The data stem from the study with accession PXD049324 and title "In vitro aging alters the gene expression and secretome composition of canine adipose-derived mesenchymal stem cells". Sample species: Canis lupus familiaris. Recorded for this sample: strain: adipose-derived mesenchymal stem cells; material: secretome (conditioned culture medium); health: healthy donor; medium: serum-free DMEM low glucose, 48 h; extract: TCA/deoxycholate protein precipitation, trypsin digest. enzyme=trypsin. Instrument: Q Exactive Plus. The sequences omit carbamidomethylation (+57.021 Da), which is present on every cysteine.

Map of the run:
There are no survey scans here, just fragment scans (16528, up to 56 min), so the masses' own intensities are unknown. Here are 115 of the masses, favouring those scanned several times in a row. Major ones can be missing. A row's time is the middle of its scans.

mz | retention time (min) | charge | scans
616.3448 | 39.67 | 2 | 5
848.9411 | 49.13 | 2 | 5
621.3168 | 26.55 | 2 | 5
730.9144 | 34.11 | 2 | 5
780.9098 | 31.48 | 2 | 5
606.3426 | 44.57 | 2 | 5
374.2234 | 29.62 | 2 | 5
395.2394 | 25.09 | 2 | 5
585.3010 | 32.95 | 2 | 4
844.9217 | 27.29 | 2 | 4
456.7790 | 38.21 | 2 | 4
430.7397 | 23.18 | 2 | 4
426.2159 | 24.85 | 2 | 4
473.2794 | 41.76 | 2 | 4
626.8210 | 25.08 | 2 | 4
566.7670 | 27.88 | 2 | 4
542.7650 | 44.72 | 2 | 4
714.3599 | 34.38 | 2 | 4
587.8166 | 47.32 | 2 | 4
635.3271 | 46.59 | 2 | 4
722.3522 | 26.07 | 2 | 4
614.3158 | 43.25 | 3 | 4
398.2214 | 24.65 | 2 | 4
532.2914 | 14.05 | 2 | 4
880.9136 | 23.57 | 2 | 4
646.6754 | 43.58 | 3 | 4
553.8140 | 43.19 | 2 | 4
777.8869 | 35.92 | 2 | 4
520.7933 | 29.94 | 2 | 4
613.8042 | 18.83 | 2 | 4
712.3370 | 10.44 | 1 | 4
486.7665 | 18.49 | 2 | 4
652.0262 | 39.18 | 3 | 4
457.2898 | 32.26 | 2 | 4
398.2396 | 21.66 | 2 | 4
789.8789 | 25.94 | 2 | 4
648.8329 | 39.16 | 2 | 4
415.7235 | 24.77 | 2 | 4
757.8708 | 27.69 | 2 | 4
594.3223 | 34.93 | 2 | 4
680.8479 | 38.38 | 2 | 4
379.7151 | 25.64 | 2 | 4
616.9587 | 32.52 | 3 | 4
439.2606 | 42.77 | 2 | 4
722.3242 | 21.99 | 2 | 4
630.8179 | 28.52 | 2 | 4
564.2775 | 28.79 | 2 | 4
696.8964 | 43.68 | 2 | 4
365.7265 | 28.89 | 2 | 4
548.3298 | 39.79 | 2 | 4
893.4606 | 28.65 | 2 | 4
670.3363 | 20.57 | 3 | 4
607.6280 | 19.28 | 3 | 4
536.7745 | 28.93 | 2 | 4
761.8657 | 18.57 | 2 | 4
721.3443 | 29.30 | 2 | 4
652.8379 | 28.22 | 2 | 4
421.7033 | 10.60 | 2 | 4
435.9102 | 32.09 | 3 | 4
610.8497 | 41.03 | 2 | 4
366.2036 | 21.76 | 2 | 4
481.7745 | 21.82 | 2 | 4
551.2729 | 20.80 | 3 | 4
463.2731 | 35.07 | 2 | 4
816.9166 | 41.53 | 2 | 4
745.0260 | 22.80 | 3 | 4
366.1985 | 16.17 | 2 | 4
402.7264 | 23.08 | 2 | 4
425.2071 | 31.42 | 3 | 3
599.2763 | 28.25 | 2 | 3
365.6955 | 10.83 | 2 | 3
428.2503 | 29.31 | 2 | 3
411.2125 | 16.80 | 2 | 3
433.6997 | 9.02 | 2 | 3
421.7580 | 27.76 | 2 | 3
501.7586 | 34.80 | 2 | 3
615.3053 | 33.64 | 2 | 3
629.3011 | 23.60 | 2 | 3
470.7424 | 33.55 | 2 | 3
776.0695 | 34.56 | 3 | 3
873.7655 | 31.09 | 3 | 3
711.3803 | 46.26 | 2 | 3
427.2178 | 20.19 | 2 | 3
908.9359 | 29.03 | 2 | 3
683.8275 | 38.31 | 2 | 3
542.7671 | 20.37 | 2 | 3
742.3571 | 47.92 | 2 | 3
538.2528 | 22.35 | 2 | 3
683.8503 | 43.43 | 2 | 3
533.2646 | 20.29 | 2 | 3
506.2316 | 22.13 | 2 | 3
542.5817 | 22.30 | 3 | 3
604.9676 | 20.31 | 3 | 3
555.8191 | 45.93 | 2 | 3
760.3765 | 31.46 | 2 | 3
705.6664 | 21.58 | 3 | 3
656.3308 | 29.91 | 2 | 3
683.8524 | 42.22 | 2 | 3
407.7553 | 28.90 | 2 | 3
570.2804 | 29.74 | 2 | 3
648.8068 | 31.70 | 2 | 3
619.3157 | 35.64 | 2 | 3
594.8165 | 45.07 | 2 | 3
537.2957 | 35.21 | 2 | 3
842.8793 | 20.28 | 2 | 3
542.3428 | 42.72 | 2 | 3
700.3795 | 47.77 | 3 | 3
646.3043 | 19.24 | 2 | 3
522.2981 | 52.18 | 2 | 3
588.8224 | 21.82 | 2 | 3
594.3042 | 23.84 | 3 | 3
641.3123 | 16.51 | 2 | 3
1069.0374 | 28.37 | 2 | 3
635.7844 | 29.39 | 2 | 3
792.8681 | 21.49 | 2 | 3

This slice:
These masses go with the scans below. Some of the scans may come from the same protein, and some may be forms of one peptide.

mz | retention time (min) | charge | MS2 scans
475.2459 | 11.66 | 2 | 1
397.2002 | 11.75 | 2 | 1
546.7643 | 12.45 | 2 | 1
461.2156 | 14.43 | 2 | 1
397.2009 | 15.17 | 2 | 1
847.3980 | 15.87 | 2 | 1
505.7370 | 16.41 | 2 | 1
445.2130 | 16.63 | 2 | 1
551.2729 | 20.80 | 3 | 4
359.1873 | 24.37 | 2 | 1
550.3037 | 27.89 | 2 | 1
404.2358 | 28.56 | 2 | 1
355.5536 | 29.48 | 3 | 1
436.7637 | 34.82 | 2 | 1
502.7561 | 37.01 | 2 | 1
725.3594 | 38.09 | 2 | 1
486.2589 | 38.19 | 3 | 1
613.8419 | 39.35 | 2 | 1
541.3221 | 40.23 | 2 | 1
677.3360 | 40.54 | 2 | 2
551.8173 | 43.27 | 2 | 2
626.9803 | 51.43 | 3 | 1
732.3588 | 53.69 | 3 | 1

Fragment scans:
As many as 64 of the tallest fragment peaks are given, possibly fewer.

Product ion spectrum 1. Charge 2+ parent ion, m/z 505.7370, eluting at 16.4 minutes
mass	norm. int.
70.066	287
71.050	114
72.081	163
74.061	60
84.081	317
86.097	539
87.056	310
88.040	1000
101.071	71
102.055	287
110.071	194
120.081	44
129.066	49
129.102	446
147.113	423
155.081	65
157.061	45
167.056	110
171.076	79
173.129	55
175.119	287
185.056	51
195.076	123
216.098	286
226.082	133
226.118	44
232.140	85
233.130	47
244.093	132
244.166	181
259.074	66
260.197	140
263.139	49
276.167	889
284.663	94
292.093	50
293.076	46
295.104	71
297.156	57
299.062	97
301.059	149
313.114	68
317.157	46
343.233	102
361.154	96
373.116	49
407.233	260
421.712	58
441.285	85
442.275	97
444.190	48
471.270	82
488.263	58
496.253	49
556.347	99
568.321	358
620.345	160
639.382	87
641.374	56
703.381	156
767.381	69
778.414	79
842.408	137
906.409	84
Interpretation: NEM(ox)NVM(ox)IK
Estimated confidence: very high, 98%
Lower-ranked matches: nothing close
Protein: Inositol monophosphatase 1 (A0A8C0TBI6)
Peak labels: {"147.113": "y1", "260.197": "y2", "407.233": "y3", "620.345": "y5", "767.381": "y6", "244.093": "b2", "129.102": "y1-H2O", "343.233": "y3-CH4SO", "556.347": "y5-CH4SO", "703.381": "y6-CH4SO", "226.082": "b2-H2O", "373.116": "b3-H2O", "87.056": "a1", "216.098": "a2", "361.154": "int. M(ox)NV", "72.081": "imm(V)", "84.081": "imm(K-NH3)", "86.097": "imm(L/I)", "102.055": "imm(E)"}

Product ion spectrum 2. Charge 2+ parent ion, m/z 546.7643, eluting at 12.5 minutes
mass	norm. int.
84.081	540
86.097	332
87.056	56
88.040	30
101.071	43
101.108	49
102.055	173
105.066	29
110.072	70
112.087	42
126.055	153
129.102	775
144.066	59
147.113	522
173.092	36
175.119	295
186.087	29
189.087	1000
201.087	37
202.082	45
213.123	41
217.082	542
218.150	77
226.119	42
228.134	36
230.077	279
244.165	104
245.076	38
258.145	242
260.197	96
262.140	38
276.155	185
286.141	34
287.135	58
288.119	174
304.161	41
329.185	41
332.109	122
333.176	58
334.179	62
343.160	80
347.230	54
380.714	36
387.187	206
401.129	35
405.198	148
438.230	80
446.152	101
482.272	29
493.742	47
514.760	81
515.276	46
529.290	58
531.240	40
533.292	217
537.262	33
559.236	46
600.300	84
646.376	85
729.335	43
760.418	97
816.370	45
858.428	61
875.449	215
Interpretation: SEDNIKEEK as its M+1 isotope
Estimated confidence: very high, 99%
Lower-ranked matches: nothing close
Protein: ST13 Hsp70 interacting protein (LOC119881714, A0A8C0T3A6)
Peak labels: {"147.113": "y1", "276.155": "y2", "405.198": "y3", "533.292": "y4", "646.376": "y5", "760.418": "y6", "380.714": "y6++", "875.449": "y7", "438.230": "y7++", "217.082": "b2", "332.109": "b3", "446.152": "b4", "559.236": "b5", "816.370": "b7", "129.102": "y1-H2O", "258.145": "y2-H2O", "387.187": "y3-H2O", "858.428": "y7-NH3", "493.742": "y8-H2O++", "189.087": "a2", "531.240": "a5", "537.262": "p-H2O++", "202.082": "int. DN-CO", "228.134": "int. NI", "230.077": "int. DN", "245.076": "int. ED", "343.160": "int. DNI", "84.081": "imm(K-NH3)", "86.097": "imm(L/I)", "87.056": "imm(N)", "88.040": "imm(D)", "101.108": "imm(K)", "102.055": "imm(E)"}

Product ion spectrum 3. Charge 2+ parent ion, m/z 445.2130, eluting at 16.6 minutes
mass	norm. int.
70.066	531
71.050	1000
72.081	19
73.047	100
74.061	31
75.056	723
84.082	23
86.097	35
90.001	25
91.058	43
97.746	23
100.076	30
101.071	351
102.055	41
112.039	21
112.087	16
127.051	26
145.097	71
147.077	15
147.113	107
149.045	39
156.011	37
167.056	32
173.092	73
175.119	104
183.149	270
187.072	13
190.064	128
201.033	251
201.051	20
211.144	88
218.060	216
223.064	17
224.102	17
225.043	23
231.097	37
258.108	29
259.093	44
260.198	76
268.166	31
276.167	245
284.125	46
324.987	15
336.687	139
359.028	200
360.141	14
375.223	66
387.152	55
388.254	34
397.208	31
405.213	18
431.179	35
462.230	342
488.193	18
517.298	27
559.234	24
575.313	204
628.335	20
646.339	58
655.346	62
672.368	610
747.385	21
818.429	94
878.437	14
Interpretation: GCPLGETR
Estimated confidence: very high, 99%
Lower-ranked matches: nothing close
Protein: Insulin-like growth factor-binding protein 7 (IGFBP7, A0A8I3P1V2)
Peak labels: {"175.119": "y1", "276.167": "y2", "405.213": "y3", "462.230": "y4", "575.313": "y5", "672.368": "y6", "336.687": "y6++", "218.060": "b2", "655.346": "y6-NH3", "190.064": "a2", "268.166": "int. PLG", "397.208": "int. PLGE", "70.066": "imm(P)", "74.061": "imm(T)", "86.097": "imm(L/I)", "102.055": "imm(E)", "112.087": "imm(R-NH3)"}

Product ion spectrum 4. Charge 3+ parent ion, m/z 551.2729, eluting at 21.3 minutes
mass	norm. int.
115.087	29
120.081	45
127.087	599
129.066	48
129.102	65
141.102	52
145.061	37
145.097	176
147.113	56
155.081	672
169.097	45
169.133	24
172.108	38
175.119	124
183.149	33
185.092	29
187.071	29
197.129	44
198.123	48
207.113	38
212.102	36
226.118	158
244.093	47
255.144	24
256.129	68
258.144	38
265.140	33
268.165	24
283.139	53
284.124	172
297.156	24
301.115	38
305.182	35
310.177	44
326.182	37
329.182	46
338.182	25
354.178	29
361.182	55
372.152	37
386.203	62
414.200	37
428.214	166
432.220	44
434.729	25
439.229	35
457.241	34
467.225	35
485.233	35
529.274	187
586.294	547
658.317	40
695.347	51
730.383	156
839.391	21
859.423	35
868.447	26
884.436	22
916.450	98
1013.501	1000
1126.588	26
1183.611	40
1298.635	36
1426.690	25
Interpretation: unknown

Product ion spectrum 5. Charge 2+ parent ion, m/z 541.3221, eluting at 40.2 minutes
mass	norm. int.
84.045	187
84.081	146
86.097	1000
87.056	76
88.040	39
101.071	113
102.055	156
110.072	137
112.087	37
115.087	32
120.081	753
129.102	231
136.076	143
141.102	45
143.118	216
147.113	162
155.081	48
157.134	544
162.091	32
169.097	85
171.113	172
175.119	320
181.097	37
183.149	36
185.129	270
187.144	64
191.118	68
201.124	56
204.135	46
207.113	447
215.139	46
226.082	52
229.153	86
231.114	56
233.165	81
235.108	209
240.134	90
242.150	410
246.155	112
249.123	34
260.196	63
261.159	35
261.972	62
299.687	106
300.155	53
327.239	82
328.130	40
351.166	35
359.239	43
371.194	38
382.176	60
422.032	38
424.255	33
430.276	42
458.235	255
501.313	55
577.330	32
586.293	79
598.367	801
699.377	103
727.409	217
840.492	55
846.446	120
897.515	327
Interpretation: ALGLEPAALAR
Estimated confidence: very high, 99%
Lower-ranked matches: nothing close
Protein: Immunity related GTPase Q (IRGQ, A0A8C0SIP4)
Peak labels: {"175.119": "y1", "246.155": "y2", "359.239": "y3", "430.276": "y4", "501.313": "y5", "598.367": "y6", "299.687": "y6++", "727.409": "y7", "840.492": "y8", "897.515": "y9", "185.129": "b2", "242.150": "b3", "157.134": "a2", "141.102": "int. PA-CO", "143.118": "int. LG-CO", "169.097": "int. PA", "171.113": "int. LG", "240.134": "int. PAA", "300.155": "int. GLE", "424.255": "int. PAALA", "84.045": "imm(E-H2O)", "86.097": "imm(L/I)", "102.055": "imm(E)", "112.087": "imm(R-NH3)"}

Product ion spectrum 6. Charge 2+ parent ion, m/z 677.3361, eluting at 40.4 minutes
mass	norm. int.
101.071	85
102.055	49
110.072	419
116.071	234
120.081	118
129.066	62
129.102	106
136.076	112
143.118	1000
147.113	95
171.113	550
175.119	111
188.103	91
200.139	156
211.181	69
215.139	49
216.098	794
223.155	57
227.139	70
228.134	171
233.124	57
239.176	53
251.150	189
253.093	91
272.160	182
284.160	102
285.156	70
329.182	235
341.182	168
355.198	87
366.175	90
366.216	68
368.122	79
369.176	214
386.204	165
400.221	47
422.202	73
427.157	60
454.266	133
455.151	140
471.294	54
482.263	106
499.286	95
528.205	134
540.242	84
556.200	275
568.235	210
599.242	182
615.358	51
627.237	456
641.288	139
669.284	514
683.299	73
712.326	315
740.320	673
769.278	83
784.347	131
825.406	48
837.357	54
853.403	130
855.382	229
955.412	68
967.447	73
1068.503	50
Interpretation: GITNLATSDDHLP
Estimated confidence: very high, 99%
Lower-ranked matches: nothing close
Protein: Glycine--tRNA ligase (GARS1, A0A8C0MSY5)
Peak labels: {"116.071": "y1", "366.216": "y3", "683.299": "y6", "784.347": "y7", "855.382": "y8", "171.113": "b2", "272.160": "b3", "386.204": "b4", "499.286": "b5", "369.176": "b4-NH3", "482.263": "b5-NH3", "143.118": "a2", "471.294": "a5", "329.182": "int. ITN", "366.175": "int. DHL", "368.122": "int. DDH", "400.221": "int. TNLA", "455.151": "int. SDDH", "110.072": "imm(H)"}

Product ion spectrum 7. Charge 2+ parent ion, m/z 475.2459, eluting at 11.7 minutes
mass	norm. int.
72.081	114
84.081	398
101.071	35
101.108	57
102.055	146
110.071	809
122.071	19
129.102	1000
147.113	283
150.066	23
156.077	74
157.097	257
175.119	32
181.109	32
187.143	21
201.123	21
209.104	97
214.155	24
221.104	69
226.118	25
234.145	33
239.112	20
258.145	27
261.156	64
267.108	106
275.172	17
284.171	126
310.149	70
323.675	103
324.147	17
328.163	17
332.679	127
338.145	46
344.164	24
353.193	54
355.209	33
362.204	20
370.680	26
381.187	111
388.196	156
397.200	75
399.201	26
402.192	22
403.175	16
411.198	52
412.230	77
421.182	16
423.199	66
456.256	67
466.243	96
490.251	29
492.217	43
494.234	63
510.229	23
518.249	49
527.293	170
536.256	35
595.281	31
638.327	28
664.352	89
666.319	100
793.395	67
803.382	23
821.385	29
Interpretation: GVEHATAHK
Estimated confidence: very high, 99%
Lower-ranked matches: nothing close
Protein: Thrombospondin-1 (THBS1, A0A8I3PPU8)
Peak labels: {"147.113": "y1", "284.171": "y2", "355.209": "y3", "456.256": "y4", "527.293": "y5", "664.352": "y6", "332.679": "y6++", "793.395": "y7", "397.200": "y7++", "157.097": "b2", "423.199": "b4", "494.234": "b5", "595.281": "b6", "666.319": "b7", "803.382": "b8", "402.192": "b8++", "323.675": "y6-H2O++", "388.196": "y7-H2O++", "129.102": "a2", "258.145": "a3", "638.327": "a7", "466.243": "p-H2O++", "181.109": "int. HA-CO", "209.104": "int. HA", "239.112": "int. EH-CO", "267.108": "int. EH", "310.149": "int. HAT", "338.145": "int. EHA", "381.187": "int. HATA", "72.081": "imm(V)", "84.081": "imm(K-NH3)", "101.108": "imm(K)", "102.055": "imm(E)", "110.071": "imm(H)"}

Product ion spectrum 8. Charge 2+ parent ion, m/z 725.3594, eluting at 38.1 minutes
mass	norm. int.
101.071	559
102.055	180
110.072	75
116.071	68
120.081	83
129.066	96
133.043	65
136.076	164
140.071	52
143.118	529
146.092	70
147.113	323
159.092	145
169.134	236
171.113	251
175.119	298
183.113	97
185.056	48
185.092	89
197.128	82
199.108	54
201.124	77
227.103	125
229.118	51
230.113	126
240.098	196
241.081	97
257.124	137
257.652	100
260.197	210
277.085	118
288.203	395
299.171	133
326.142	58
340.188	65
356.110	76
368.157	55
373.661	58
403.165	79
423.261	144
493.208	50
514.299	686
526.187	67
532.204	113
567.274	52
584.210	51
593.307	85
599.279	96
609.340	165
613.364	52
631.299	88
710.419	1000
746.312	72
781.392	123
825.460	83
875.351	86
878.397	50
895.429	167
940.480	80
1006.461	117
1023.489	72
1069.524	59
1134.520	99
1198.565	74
Interpretation: GLQQQNGDWYLK
Estimated confidence: very high, 99%
Lower-ranked matches: nothing close
Protein: Ras GTPase-activating-like protein IQGAP1 (IQGAP1, A0A8C0RAA7)
Peak labels: {"147.113": "y1", "260.197": "y2", "423.261": "y3", "609.340": "y4", "781.392": "y6", "895.429": "y7", "1023.489": "y8", "171.113": "b2", "299.171": "b3", "878.397": "y7-NH3", "1006.461": "y8-NH3", "1134.520": "y9-NH3", "567.274": "y9-H2O++", "631.299": "y10-H2O++", "143.118": "a2", "101.071": "imm(Q)", "136.076": "imm(Y)", "159.092": "imm(W)"}

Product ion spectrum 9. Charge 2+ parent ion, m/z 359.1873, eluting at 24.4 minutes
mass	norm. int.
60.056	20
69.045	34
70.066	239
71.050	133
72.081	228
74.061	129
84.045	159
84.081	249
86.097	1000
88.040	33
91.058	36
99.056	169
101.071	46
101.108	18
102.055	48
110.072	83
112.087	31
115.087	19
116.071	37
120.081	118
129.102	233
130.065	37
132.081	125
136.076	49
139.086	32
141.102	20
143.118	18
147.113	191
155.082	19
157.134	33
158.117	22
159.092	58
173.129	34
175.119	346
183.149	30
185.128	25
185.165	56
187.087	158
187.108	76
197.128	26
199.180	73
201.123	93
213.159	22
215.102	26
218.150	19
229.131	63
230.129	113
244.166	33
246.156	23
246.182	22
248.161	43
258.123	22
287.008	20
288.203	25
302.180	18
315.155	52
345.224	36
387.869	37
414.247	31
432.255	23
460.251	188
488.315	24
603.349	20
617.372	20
Interpretation: unidentified

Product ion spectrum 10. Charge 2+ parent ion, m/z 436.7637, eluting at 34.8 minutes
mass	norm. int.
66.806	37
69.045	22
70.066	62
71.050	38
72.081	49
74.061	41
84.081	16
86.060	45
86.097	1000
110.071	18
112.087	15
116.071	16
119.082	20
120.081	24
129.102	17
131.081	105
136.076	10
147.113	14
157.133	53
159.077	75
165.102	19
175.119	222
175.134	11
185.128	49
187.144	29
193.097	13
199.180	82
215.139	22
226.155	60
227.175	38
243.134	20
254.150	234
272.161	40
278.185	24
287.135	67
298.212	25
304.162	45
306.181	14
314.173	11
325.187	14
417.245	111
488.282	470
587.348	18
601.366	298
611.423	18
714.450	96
Interpretation: GTLLAIER
Estimated confidence: very high, 99%
Lower-ranked matches: nothing close
Protein: Thrombospondin-1 (THBS1, A0A8I3PPU8)
Peak labels: {"175.119": "y1", "304.162": "y2", "417.245": "y3", "488.282": "y4", "601.366": "y5", "714.450": "y6", "159.077": "b2", "272.161": "b3", "287.135": "y2-NH3", "254.150": "b3-H2O", "131.081": "a2", "157.133": "int. LA-CO", "185.128": "int. LA", "187.144": "int. TL-CO", "199.180": "int. LL-CO", "215.139": "int. TL", "227.175": "int. LL", "243.134": "int. IE", "298.212": "int. LLA", "314.173": "int. AIE", "74.061": "imm(T)", "86.097": "imm(L/I)", "112.087": "imm(R-NH3)"}

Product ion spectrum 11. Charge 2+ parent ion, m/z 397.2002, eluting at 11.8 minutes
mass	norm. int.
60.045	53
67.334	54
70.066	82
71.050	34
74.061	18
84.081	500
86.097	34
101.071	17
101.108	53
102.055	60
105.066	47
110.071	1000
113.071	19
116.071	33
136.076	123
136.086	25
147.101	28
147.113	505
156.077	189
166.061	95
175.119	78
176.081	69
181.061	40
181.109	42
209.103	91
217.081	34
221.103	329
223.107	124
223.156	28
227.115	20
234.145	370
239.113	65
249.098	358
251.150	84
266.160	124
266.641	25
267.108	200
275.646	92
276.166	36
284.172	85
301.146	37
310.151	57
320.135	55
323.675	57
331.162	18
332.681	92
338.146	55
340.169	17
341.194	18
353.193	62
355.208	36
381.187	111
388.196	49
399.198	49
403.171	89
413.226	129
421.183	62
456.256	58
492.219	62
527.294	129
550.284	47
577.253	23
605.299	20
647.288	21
Against scan 7, the neutral mass is about 156.09 Da lighter. Recurring here: scan 7's y1, y2, y3, y4, y5 and y6++. Shifted by that mass: that scan's b4 to 267.108 (b2 here), b5 to 338.146 (b3 here), b8 to 647.288 (b6 here).
Interpretation: EHATAHK
Estimated confidence: very high, 99%
Lower-ranked matches: nothing close
Protein: Thrombospondin-1 (THBS1, A0A8I3PPU8)
Peak labels: {"147.113": "y1", "284.172": "y2", "355.208": "y3", "456.256": "y4", "527.294": "y5", "332.681": "y6++", "267.108": "b2", "338.146": "b3", "647.288": "b6", "266.160": "y2-H2O", "323.675": "y6-H2O++", "249.098": "b2-H2O", "320.135": "b3-H2O", "421.183": "b4-H2O", "492.219": "b5-H2O", "102.055": "a1", "239.113": "a2", "310.151": "a3", "388.196": "p-H2O++", "181.109": "int. HA-CO", "209.103": "int. HA", "381.187": "int. HATA", "74.061": "imm(T)", "84.081": "imm(K-NH3)", "101.108": "imm(K)", "110.071": "imm(H)"}

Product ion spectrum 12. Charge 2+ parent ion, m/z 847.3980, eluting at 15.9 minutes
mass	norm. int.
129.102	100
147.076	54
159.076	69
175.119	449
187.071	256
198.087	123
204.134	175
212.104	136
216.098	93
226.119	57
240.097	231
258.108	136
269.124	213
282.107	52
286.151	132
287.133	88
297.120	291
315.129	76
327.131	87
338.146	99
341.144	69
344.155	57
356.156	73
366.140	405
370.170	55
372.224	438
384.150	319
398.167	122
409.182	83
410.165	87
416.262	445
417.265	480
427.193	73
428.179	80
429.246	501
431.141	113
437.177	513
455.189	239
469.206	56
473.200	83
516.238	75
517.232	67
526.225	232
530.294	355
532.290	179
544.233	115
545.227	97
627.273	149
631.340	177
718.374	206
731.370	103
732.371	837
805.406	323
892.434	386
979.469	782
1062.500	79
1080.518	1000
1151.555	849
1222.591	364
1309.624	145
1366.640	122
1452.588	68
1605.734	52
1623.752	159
Interpretation: no reliable match

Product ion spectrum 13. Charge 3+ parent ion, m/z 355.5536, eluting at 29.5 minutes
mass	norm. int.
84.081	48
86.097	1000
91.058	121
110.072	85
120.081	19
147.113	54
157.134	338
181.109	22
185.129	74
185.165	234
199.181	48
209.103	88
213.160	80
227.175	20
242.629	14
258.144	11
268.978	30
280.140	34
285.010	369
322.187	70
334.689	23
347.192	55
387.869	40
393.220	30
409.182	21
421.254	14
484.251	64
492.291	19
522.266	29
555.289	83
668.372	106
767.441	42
Interpretation: ALIVLAHAEK
Estimated confidence: very high, 99%
Lower-ranked matches: nothing close
Protein: NAD(P)H dehydrogenase [quinone] 1 (A0A8C0T6C3)
Peak labels: {"147.113": "y1", "347.192": "y3", "484.251": "y4", "242.629": "y4++", "555.289": "y5", "668.372": "y6", "334.689": "y6++", "767.441": "y7", "185.129": "b2", "258.144": "y2-H2O", "157.134": "a2", "181.109": "int. AH-CO", "185.165": "int. IV-CO", "199.181": "int. LI-CO", "209.103": "int. AH", "213.160": "int. IV", "227.175": "int. LI", "280.140": "int. AHA", "322.187": "int. LAH", "409.182": "int. AHAE", "421.254": "int. VLAH", "84.081": "imm(K-NH3)", "86.097": "imm(L/I)", "110.072": "imm(H)"}

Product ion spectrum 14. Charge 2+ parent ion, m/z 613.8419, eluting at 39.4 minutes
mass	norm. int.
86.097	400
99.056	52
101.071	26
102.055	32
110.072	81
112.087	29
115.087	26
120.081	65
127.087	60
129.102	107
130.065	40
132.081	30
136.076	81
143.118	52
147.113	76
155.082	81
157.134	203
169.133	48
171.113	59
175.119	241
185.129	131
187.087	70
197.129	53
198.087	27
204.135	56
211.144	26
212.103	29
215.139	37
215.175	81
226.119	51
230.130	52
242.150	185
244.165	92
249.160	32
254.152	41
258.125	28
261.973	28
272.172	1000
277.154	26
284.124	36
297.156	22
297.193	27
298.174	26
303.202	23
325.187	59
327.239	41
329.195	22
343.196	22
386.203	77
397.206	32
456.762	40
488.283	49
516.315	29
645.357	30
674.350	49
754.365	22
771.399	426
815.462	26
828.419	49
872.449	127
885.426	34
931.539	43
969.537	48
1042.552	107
Interpretation: ALGLTPGELAER
Estimated confidence: very high, 99%
Lower-ranked matches: nothing close
Protein: Immunity related GTPase Q (IRGQ, A0A8C0SIP4)
Peak labels: {"175.119": "y1", "488.283": "y4", "674.350": "y6", "771.399": "y7", "386.203": "y7++", "872.449": "y8", "1042.552": "y10", "185.129": "b2", "242.150": "b3", "157.134": "a2", "284.124": "int. PGE", "397.206": "int. PGEL", "86.097": "imm(L/I)", "102.055": "imm(E)", "112.087": "imm(R-NH3)"}
Probably mixed in: AWGPGLEGGVVGK/2 at m/z 613.83, with y1 147.113, y2 204.135, b2 258.125, y3 303.202, y6 516.315, y7 645.357, y9 815.462, y11 969.537

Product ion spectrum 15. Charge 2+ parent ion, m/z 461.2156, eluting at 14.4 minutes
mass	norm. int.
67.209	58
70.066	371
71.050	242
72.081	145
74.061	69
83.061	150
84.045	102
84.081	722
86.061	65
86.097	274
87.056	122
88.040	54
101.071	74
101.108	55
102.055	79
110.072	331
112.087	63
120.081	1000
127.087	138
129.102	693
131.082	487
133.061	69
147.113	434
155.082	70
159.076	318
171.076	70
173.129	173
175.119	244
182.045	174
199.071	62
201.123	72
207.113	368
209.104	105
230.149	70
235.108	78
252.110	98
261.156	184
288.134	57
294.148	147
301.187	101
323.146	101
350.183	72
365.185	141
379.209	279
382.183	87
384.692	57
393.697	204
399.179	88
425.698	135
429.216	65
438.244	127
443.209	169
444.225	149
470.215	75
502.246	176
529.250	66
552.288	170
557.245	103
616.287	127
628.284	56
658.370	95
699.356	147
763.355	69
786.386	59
Interpretation: ASFNHAM(ox)K
Estimated confidence: very high, 99%
Lower-ranked matches: nothing close
Protein: NAD(P)H dehydrogenase [quinone] 1 (A0A8C0T6C3)
Peak labels: {"147.113": "y1", "294.148": "y2", "365.185": "y3", "502.246": "y4", "616.287": "y5", "763.355": "y6", "382.183": "y6++", "425.698": "y7++", "159.076": "b2", "557.245": "b5", "628.284": "b6", "129.102": "y1-H2O", "230.149": "y2-CH4SO", "301.187": "y3-CH4SO", "438.244": "y4-CH4SO", "552.288": "y5-CH4SO", "699.356": "y6-CH4SO", "350.183": "y6-CH4SO++", "786.386": "y7-CH4SO", "393.697": "y7-CH4SO++", "288.134": "b3-H2O", "131.082": "a2", "529.250": "a5", "429.216": "p-CH4SO++", "323.146": "int. NHA", "399.179": "int. FNH", "470.215": "int. FNHA", "84.081": "imm(K-NH3)", "87.056": "imm(N)", "101.108": "imm(K)", "110.072": "imm(H)", "120.081": "imm(F)"}

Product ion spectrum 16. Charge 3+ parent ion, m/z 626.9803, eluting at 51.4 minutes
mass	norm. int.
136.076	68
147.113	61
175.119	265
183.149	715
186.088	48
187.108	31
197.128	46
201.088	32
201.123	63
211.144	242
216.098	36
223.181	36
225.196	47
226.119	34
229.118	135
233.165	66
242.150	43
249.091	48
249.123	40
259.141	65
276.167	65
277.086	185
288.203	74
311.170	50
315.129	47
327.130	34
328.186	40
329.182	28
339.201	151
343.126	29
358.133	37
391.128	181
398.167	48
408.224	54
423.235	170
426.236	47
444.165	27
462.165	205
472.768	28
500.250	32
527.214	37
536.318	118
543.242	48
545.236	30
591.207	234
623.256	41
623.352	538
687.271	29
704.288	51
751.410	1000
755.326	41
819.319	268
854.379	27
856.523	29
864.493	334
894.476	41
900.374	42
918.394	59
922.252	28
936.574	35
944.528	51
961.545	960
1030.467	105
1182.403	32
Interpretation: M(ox)ENAELDVPIQSIFTR
Estimated confidence: very high, 99%
Lower-ranked matches: nothing close
Protein: Thrombospondin-1 (THBS1, A0A8I3PPU8)
Peak labels: {"175.119": "y1", "276.167": "y2", "423.235": "y3", "536.318": "y4", "623.352": "y5", "751.410": "y6", "864.493": "y7", "961.545": "y8", "277.086": "b2", "391.128": "b3", "462.165": "b4", "591.207": "b5", "704.288": "b6", "819.319": "b7", "918.394": "b8", "259.141": "y2-NH3", "944.528": "y8-NH3", "472.768": "y8-NH3++", "327.130": "b3-CH4SO", "398.167": "b4-CH4SO", "687.271": "b6-NH3", "900.374": "b8-H2O", "249.091": "a2", "183.149": "int. PI-CO", "186.088": "int. NA", "197.128": "int. VP", "201.088": "int. AE", "201.123": "int. SI", "211.144": "int. PI", "216.098": "int. QS", "229.118": "int. LD", "242.150": "int. IQ", "249.123": "int. FT", "311.170": "int. IQS-H2O", "315.129": "int. ENA", "328.186": "int. LDV", "329.182": "int. IQS", "339.201": "int. PIQ", "426.236": "int. PIQS"}

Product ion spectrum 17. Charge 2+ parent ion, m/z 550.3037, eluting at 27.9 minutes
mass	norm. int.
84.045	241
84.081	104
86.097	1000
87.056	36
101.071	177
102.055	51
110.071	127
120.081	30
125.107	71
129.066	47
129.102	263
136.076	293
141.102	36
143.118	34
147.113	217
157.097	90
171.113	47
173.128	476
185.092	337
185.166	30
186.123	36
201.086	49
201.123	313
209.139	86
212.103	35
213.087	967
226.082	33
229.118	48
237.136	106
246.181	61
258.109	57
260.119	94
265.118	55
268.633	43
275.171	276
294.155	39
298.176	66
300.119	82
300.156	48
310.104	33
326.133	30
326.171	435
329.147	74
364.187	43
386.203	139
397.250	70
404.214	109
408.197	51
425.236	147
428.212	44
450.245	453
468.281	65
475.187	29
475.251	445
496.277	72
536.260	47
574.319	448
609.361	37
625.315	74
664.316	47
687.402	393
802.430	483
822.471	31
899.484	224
Interpretation: LSPDIVAEQK
Estimated confidence: very high, 99%
Lower-ranked matches: nothing close
Protein: NAD(P)H dehydrogenase [quinone] 1 (A0A8C0T6C3)
Peak labels: {"147.113": "y1", "275.171": "y2", "404.214": "y3", "475.251": "y4", "574.319": "y5", "687.402": "y6", "802.430": "y7", "899.484": "y8", "450.245": "y8++", "201.123": "b2", "298.176": "b3", "129.102": "y1-H2O", "386.203": "y3-H2O", "173.128": "a2", "143.118": "int. VA-CO", "157.097": "int. SP-CO", "171.113": "int. VA", "185.092": "int. SP", "201.086": "int. AE", "213.087": "int. PD", "229.118": "int. DI", "258.109": "int. EQ", "300.119": "int. SPD", "300.156": "int. VAE", "326.171": "int. PDI", "329.147": "int. AEQ", "425.236": "int. PDIV", "428.212": "int. VAEQ", "496.277": "int. PDIVA", "625.315": "int. PDIVAE", "84.045": "imm(E-H2O)", "84.081": "imm(K-NH3)", "86.097": "imm(L/I)", "101.071": "imm(Q)", "102.055": "imm(E)"}

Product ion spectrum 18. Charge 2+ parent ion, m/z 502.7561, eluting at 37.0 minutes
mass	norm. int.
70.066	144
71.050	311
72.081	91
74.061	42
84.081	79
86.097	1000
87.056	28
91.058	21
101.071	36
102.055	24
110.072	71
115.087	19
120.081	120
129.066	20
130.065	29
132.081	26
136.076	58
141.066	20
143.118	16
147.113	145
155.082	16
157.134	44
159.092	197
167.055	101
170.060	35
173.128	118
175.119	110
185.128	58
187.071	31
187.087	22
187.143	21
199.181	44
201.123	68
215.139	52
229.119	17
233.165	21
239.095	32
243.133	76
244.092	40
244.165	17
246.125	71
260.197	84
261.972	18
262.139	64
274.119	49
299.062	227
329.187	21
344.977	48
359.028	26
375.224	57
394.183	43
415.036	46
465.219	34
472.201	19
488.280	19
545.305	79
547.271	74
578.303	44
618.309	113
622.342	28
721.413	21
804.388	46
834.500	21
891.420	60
Interpretation: ISWAGDLDK
Estimated confidence: very high, 99%
Lower-ranked matches: nothing close
Protein: Myelin protein zero like 1 (A0A8C0PVU7)
Peak labels: {"147.113": "y1", "262.139": "y2", "375.224": "y3", "547.271": "y5", "618.309": "y6", "804.388": "y7", "891.420": "y8", "201.123": "b2", "394.183": "y7-NH3++", "173.128": "a2", "101.071": "int. AG-CO", "129.066": "int. AG", "229.119": "int. DL", "244.092": "int. AGD", "246.125": "int. SW-CO", "274.119": "int. SW", "84.081": "imm(K-NH3)", "86.097": "imm(L/I)", "159.092": "imm(W)"}

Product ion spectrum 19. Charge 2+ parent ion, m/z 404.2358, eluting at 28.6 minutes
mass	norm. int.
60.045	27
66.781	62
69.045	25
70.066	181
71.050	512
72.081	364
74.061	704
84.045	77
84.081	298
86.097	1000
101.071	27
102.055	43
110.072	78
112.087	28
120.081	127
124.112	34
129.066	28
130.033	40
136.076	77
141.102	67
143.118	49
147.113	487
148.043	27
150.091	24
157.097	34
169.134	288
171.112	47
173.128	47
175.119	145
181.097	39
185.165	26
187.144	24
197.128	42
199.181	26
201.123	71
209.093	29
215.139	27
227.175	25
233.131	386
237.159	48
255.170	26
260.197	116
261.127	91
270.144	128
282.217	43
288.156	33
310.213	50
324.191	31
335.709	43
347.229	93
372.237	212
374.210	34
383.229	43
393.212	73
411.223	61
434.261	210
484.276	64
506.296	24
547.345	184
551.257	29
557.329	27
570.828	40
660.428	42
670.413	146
Interpretation: M(ox)LLSSIK
Estimated confidence: very high, 99%
Lower-ranked matches: nothing close
Protein: Inositol monophosphatase 1 (A0A8C0TBI6)
Peak labels: {"147.113": "y1", "260.197": "y2", "347.229": "y3", "434.261": "y4", "547.345": "y5", "660.428": "y6", "261.127": "b2", "374.210": "b3", "197.128": "b2-CH4SO", "310.213": "b3-CH4SO", "484.276": "b5-CH4SO", "233.131": "a2", "372.237": "p-CH4SO++", "270.144": "int. LSS-H2O", "288.156": "int. LSS", "60.045": "imm(S)", "84.081": "imm(K-NH3)", "86.097": "imm(L/I)"}

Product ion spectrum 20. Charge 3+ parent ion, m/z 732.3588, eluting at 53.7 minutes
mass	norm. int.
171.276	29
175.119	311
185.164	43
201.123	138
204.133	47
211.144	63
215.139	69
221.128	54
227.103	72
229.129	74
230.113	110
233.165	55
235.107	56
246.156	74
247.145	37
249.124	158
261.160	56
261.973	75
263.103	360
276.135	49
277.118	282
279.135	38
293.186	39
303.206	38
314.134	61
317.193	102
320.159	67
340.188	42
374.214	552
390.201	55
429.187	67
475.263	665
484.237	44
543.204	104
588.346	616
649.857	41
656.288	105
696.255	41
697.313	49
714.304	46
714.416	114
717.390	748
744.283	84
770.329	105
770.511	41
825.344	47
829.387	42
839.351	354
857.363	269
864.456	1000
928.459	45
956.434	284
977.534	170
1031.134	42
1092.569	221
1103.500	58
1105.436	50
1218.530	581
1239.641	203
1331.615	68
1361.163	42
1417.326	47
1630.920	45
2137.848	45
Interpretation: LPESGGDNSVFDIFELTGAAR
Estimated confidence: very high, 99%
Lower-ranked matches: nothing close
Protein: Thrombospondin-1 (THBS1, A0A8I3PPU8)
Peak labels: {"175.119": "y1", "246.156": "y2", "317.193": "y3", "374.214": "y4", "475.263": "y5", "588.346": "y6", "717.390": "y7", "864.456": "y8", "977.534": "y9", "1092.569": "y10", "1239.641": "y11", "211.144": "b2", "340.188": "b3", "484.237": "b5", "656.288": "b7", "770.329": "b8", "857.363": "b9", "956.434": "b10", "1103.500": "b11", "1218.530": "b12", "1331.615": "b13", "229.129": "y2-NH3", "839.351": "b9-H2O", "215.139": "int. LT", "227.103": "int. PE", "230.113": "int. TGA", "233.165": "int. IF-CO", "235.107": "int. FD-CO", "247.145": "int. VF", "249.124": "int. FE-CO", "261.160": "int. IF", "263.103": "int. FD", "277.118": "int. FE", "314.134": "int. PES", "390.201": "int. IFE", "543.204": "int. PESGGD"}

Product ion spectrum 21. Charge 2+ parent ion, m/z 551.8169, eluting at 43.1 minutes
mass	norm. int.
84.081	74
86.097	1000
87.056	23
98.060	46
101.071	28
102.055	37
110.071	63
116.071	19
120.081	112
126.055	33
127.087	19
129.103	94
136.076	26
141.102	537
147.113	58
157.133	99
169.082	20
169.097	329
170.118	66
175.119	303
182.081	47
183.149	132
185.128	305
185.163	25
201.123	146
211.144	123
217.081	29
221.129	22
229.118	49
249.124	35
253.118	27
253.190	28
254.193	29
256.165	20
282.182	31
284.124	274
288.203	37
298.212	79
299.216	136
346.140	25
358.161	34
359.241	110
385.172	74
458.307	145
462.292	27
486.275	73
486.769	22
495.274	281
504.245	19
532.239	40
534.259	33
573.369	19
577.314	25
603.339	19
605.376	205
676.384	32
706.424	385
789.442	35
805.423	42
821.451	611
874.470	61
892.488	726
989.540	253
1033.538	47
Interpretation: IPADTFVALR
Estimated confidence: very high, 99%
Lower-ranked matches: nothing close
Protein: Ras GTPase-activating-like protein IQGAP1 (IQGAP1, A0A8C0RAA7)
Peak labels: {"175.119": "y1", "288.203": "y2", "359.241": "y3", "458.307": "y4", "605.376": "y5", "706.424": "y6", "821.451": "y7", "892.488": "y8", "989.540": "y9", "495.274": "y9++", "211.144": "b2", "282.182": "b3", "874.470": "y8-H2O", "183.149": "a2", "141.102": "int. PA-CO", "157.133": "int. AL-CO", "169.097": "int. PA", "185.128": "int. AL", "217.081": "int. DT", "221.129": "int. TF-CO", "249.124": "int. TF", "284.124": "int. PAD", "385.172": "int. PADT", "532.239": "int. PADTF", "86.097": "imm(L/I)", "120.081": "imm(F)"}

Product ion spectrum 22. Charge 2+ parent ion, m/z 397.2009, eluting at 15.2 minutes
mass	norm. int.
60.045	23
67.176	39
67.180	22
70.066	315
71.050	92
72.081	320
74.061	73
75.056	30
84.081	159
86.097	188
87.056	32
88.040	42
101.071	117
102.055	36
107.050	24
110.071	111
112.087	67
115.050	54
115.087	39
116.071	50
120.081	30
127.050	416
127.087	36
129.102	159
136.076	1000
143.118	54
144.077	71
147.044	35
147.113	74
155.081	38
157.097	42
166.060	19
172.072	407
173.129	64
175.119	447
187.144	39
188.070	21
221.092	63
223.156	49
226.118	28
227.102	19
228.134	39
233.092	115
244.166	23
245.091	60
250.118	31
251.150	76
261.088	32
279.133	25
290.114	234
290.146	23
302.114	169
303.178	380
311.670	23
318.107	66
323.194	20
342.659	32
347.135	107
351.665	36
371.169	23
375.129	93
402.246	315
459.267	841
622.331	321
Interpretation: GNYGVQR
Estimated confidence: very high, 98%
Lower-ranked matches: nothing close
Protein: Insulin-like growth factor-binding protein 7 (IGFBP7, A0A8I3P1V2)
Peak labels: {"175.119": "y1", "303.178": "y2", "402.246": "y3", "459.267": "y4", "622.331": "y5", "311.670": "y5++", "172.072": "b2", "318.107": "b3-NH3", "375.129": "b4-NH3", "144.077": "a2", "129.102": "int. GV-CO", "157.097": "int. GV", "221.092": "int. YG", "228.134": "int. VQ", "72.081": "imm(V)", "87.056": "imm(N)", "101.071": "imm(Q)", "112.087": "imm(R-NH3)", "136.076": "imm(Y)"}

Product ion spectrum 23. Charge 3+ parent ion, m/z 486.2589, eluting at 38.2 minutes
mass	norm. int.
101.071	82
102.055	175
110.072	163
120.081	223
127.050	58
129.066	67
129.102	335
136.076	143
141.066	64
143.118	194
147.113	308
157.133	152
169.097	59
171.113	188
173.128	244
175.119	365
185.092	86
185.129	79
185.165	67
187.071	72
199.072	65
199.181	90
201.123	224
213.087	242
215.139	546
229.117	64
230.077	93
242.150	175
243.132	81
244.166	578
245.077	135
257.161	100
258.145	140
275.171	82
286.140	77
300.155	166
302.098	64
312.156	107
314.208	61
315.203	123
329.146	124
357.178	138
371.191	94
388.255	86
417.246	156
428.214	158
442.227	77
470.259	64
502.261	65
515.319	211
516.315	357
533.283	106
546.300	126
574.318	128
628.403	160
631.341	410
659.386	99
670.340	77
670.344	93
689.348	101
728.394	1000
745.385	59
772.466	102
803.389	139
Interpretation: VAAIDALNDGELQK
Estimated confidence: very high, 99%
Lower-ranked matches: nothing close
Protein: ST13 Hsp70 interacting protein (LOC119881714, A0A8C0T3A6)
Peak labels: {"147.113": "y1", "275.171": "y2", "388.255": "y3", "574.318": "y5", "689.348": "y6", "803.389": "y7", "171.113": "b2", "242.150": "b3", "470.259": "b5", "129.102": "y1-H2O", "257.161": "y2-H2O", "258.145": "y2-NH3", "670.344": "y13-H2O++", "143.118": "a2", "101.071": "imm(Q)", "102.055": "imm(E)"}

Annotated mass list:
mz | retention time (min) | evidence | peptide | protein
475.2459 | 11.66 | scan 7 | GVEHATAHK | THBS1
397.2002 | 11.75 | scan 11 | EHATAHK | THBS1
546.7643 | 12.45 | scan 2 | SEDNIKEEK as its M+1 isotope | ST13 Hsp70 interacting protein (A0A8C0T3A6)
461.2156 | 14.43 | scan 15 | ASFNHAM(ox)K | NAD(P)H dehydrogenase [quinone] 1 (A0A8C0T6C3)
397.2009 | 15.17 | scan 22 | GNYGVQR | IGFBP7
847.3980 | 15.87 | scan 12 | unknown | -
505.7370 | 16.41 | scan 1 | NEM(ox)NVM(ox)IK | Inositol monophosphatase 1 (A0A8C0TBI6)
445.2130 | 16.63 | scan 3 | GCPLGETR | IGFBP7
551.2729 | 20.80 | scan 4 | unknown | -
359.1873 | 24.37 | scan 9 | unknown | -
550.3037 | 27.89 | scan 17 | LSPDIVAEQK | NAD(P)H dehydrogenase [quinone] 1 (A0A8C0T6C3)
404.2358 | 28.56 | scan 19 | M(ox)LLSSIK | Inositol monophosphatase 1 (A0A8C0TBI6)
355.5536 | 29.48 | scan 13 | ALIVLAHAEK | NAD(P)H dehydrogenase [quinone] 1 (A0A8C0T6C3)
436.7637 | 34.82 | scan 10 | GTLLAIER | THBS1
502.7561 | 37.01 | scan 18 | ISWAGDLDK | Myelin protein zero like 1 (A0A8C0PVU7)
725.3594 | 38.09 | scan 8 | GLQQQNGDWYLK | IQGAP1
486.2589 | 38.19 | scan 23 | VAAIDALNDGELQK | ST13 Hsp70 interacting protein (A0A8C0T3A6)
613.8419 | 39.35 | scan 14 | ALGLTPGELAER | IRGQ
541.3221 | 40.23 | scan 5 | ALGLEPAALAR | IRGQ
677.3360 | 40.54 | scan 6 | GITNLATSDDHLP | GARS1
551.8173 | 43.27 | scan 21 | IPADTFVALR | IQGAP1
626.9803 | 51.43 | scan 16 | M(ox)ENAELDVPIQSIFTR | THBS1
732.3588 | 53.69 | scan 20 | LPESGGDNSVFDIFELTGAAR | THBS1

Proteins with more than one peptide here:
- Scans 1 and 19: 2 peptides of Inositol monophosphatase 1 (A0A8C0TBI6). These scans cover residues 271-278 and 295-301 of its 519 residues.
- Scans 2 and 23: 2 peptides of ST13 Hsp70 interacting protein (LOC119881714, A0A8C0T3A6). These scans cover residues 51-59 and 119-132 of its 369 residues.
- Scans 3 and 22: 2 peptides of Insulin-like growth factor-binding protein 7 (IGFBP7, A0A8I3P1V2). These scans cover residues 47-54 and 199-205 of its 304 residues.
- Scans 5 and 14: 2 peptides of Immunity related GTPase Q (IRGQ, A0A8C0SIP4). These scans cover residues 528-538 and 542-553 of its 632 residues.
- Scans 7, 10, 11, 16 and 20: 5 peptides of Thrombospondin-1 (THBS1, A0A8I3PPU8). These scans cover residues 309-329, 390-397, 462-477 and 921-929 of its 1458 residues.
- Scans 8 and 21: 2 peptides of Ras GTPase-activating-like protein IQGAP1 (IQGAP1, A0A8C0RAA7). These scans cover residues 232-241 and 337-348 of its 1657 residues.
- Scans 13, 15 and 17: 3 peptides of NAD(P)H dehydrogenase [quinone] 1 (A0A8C0T6C3). These scans cover residues 3-20 and 78-87 of its 271 residues.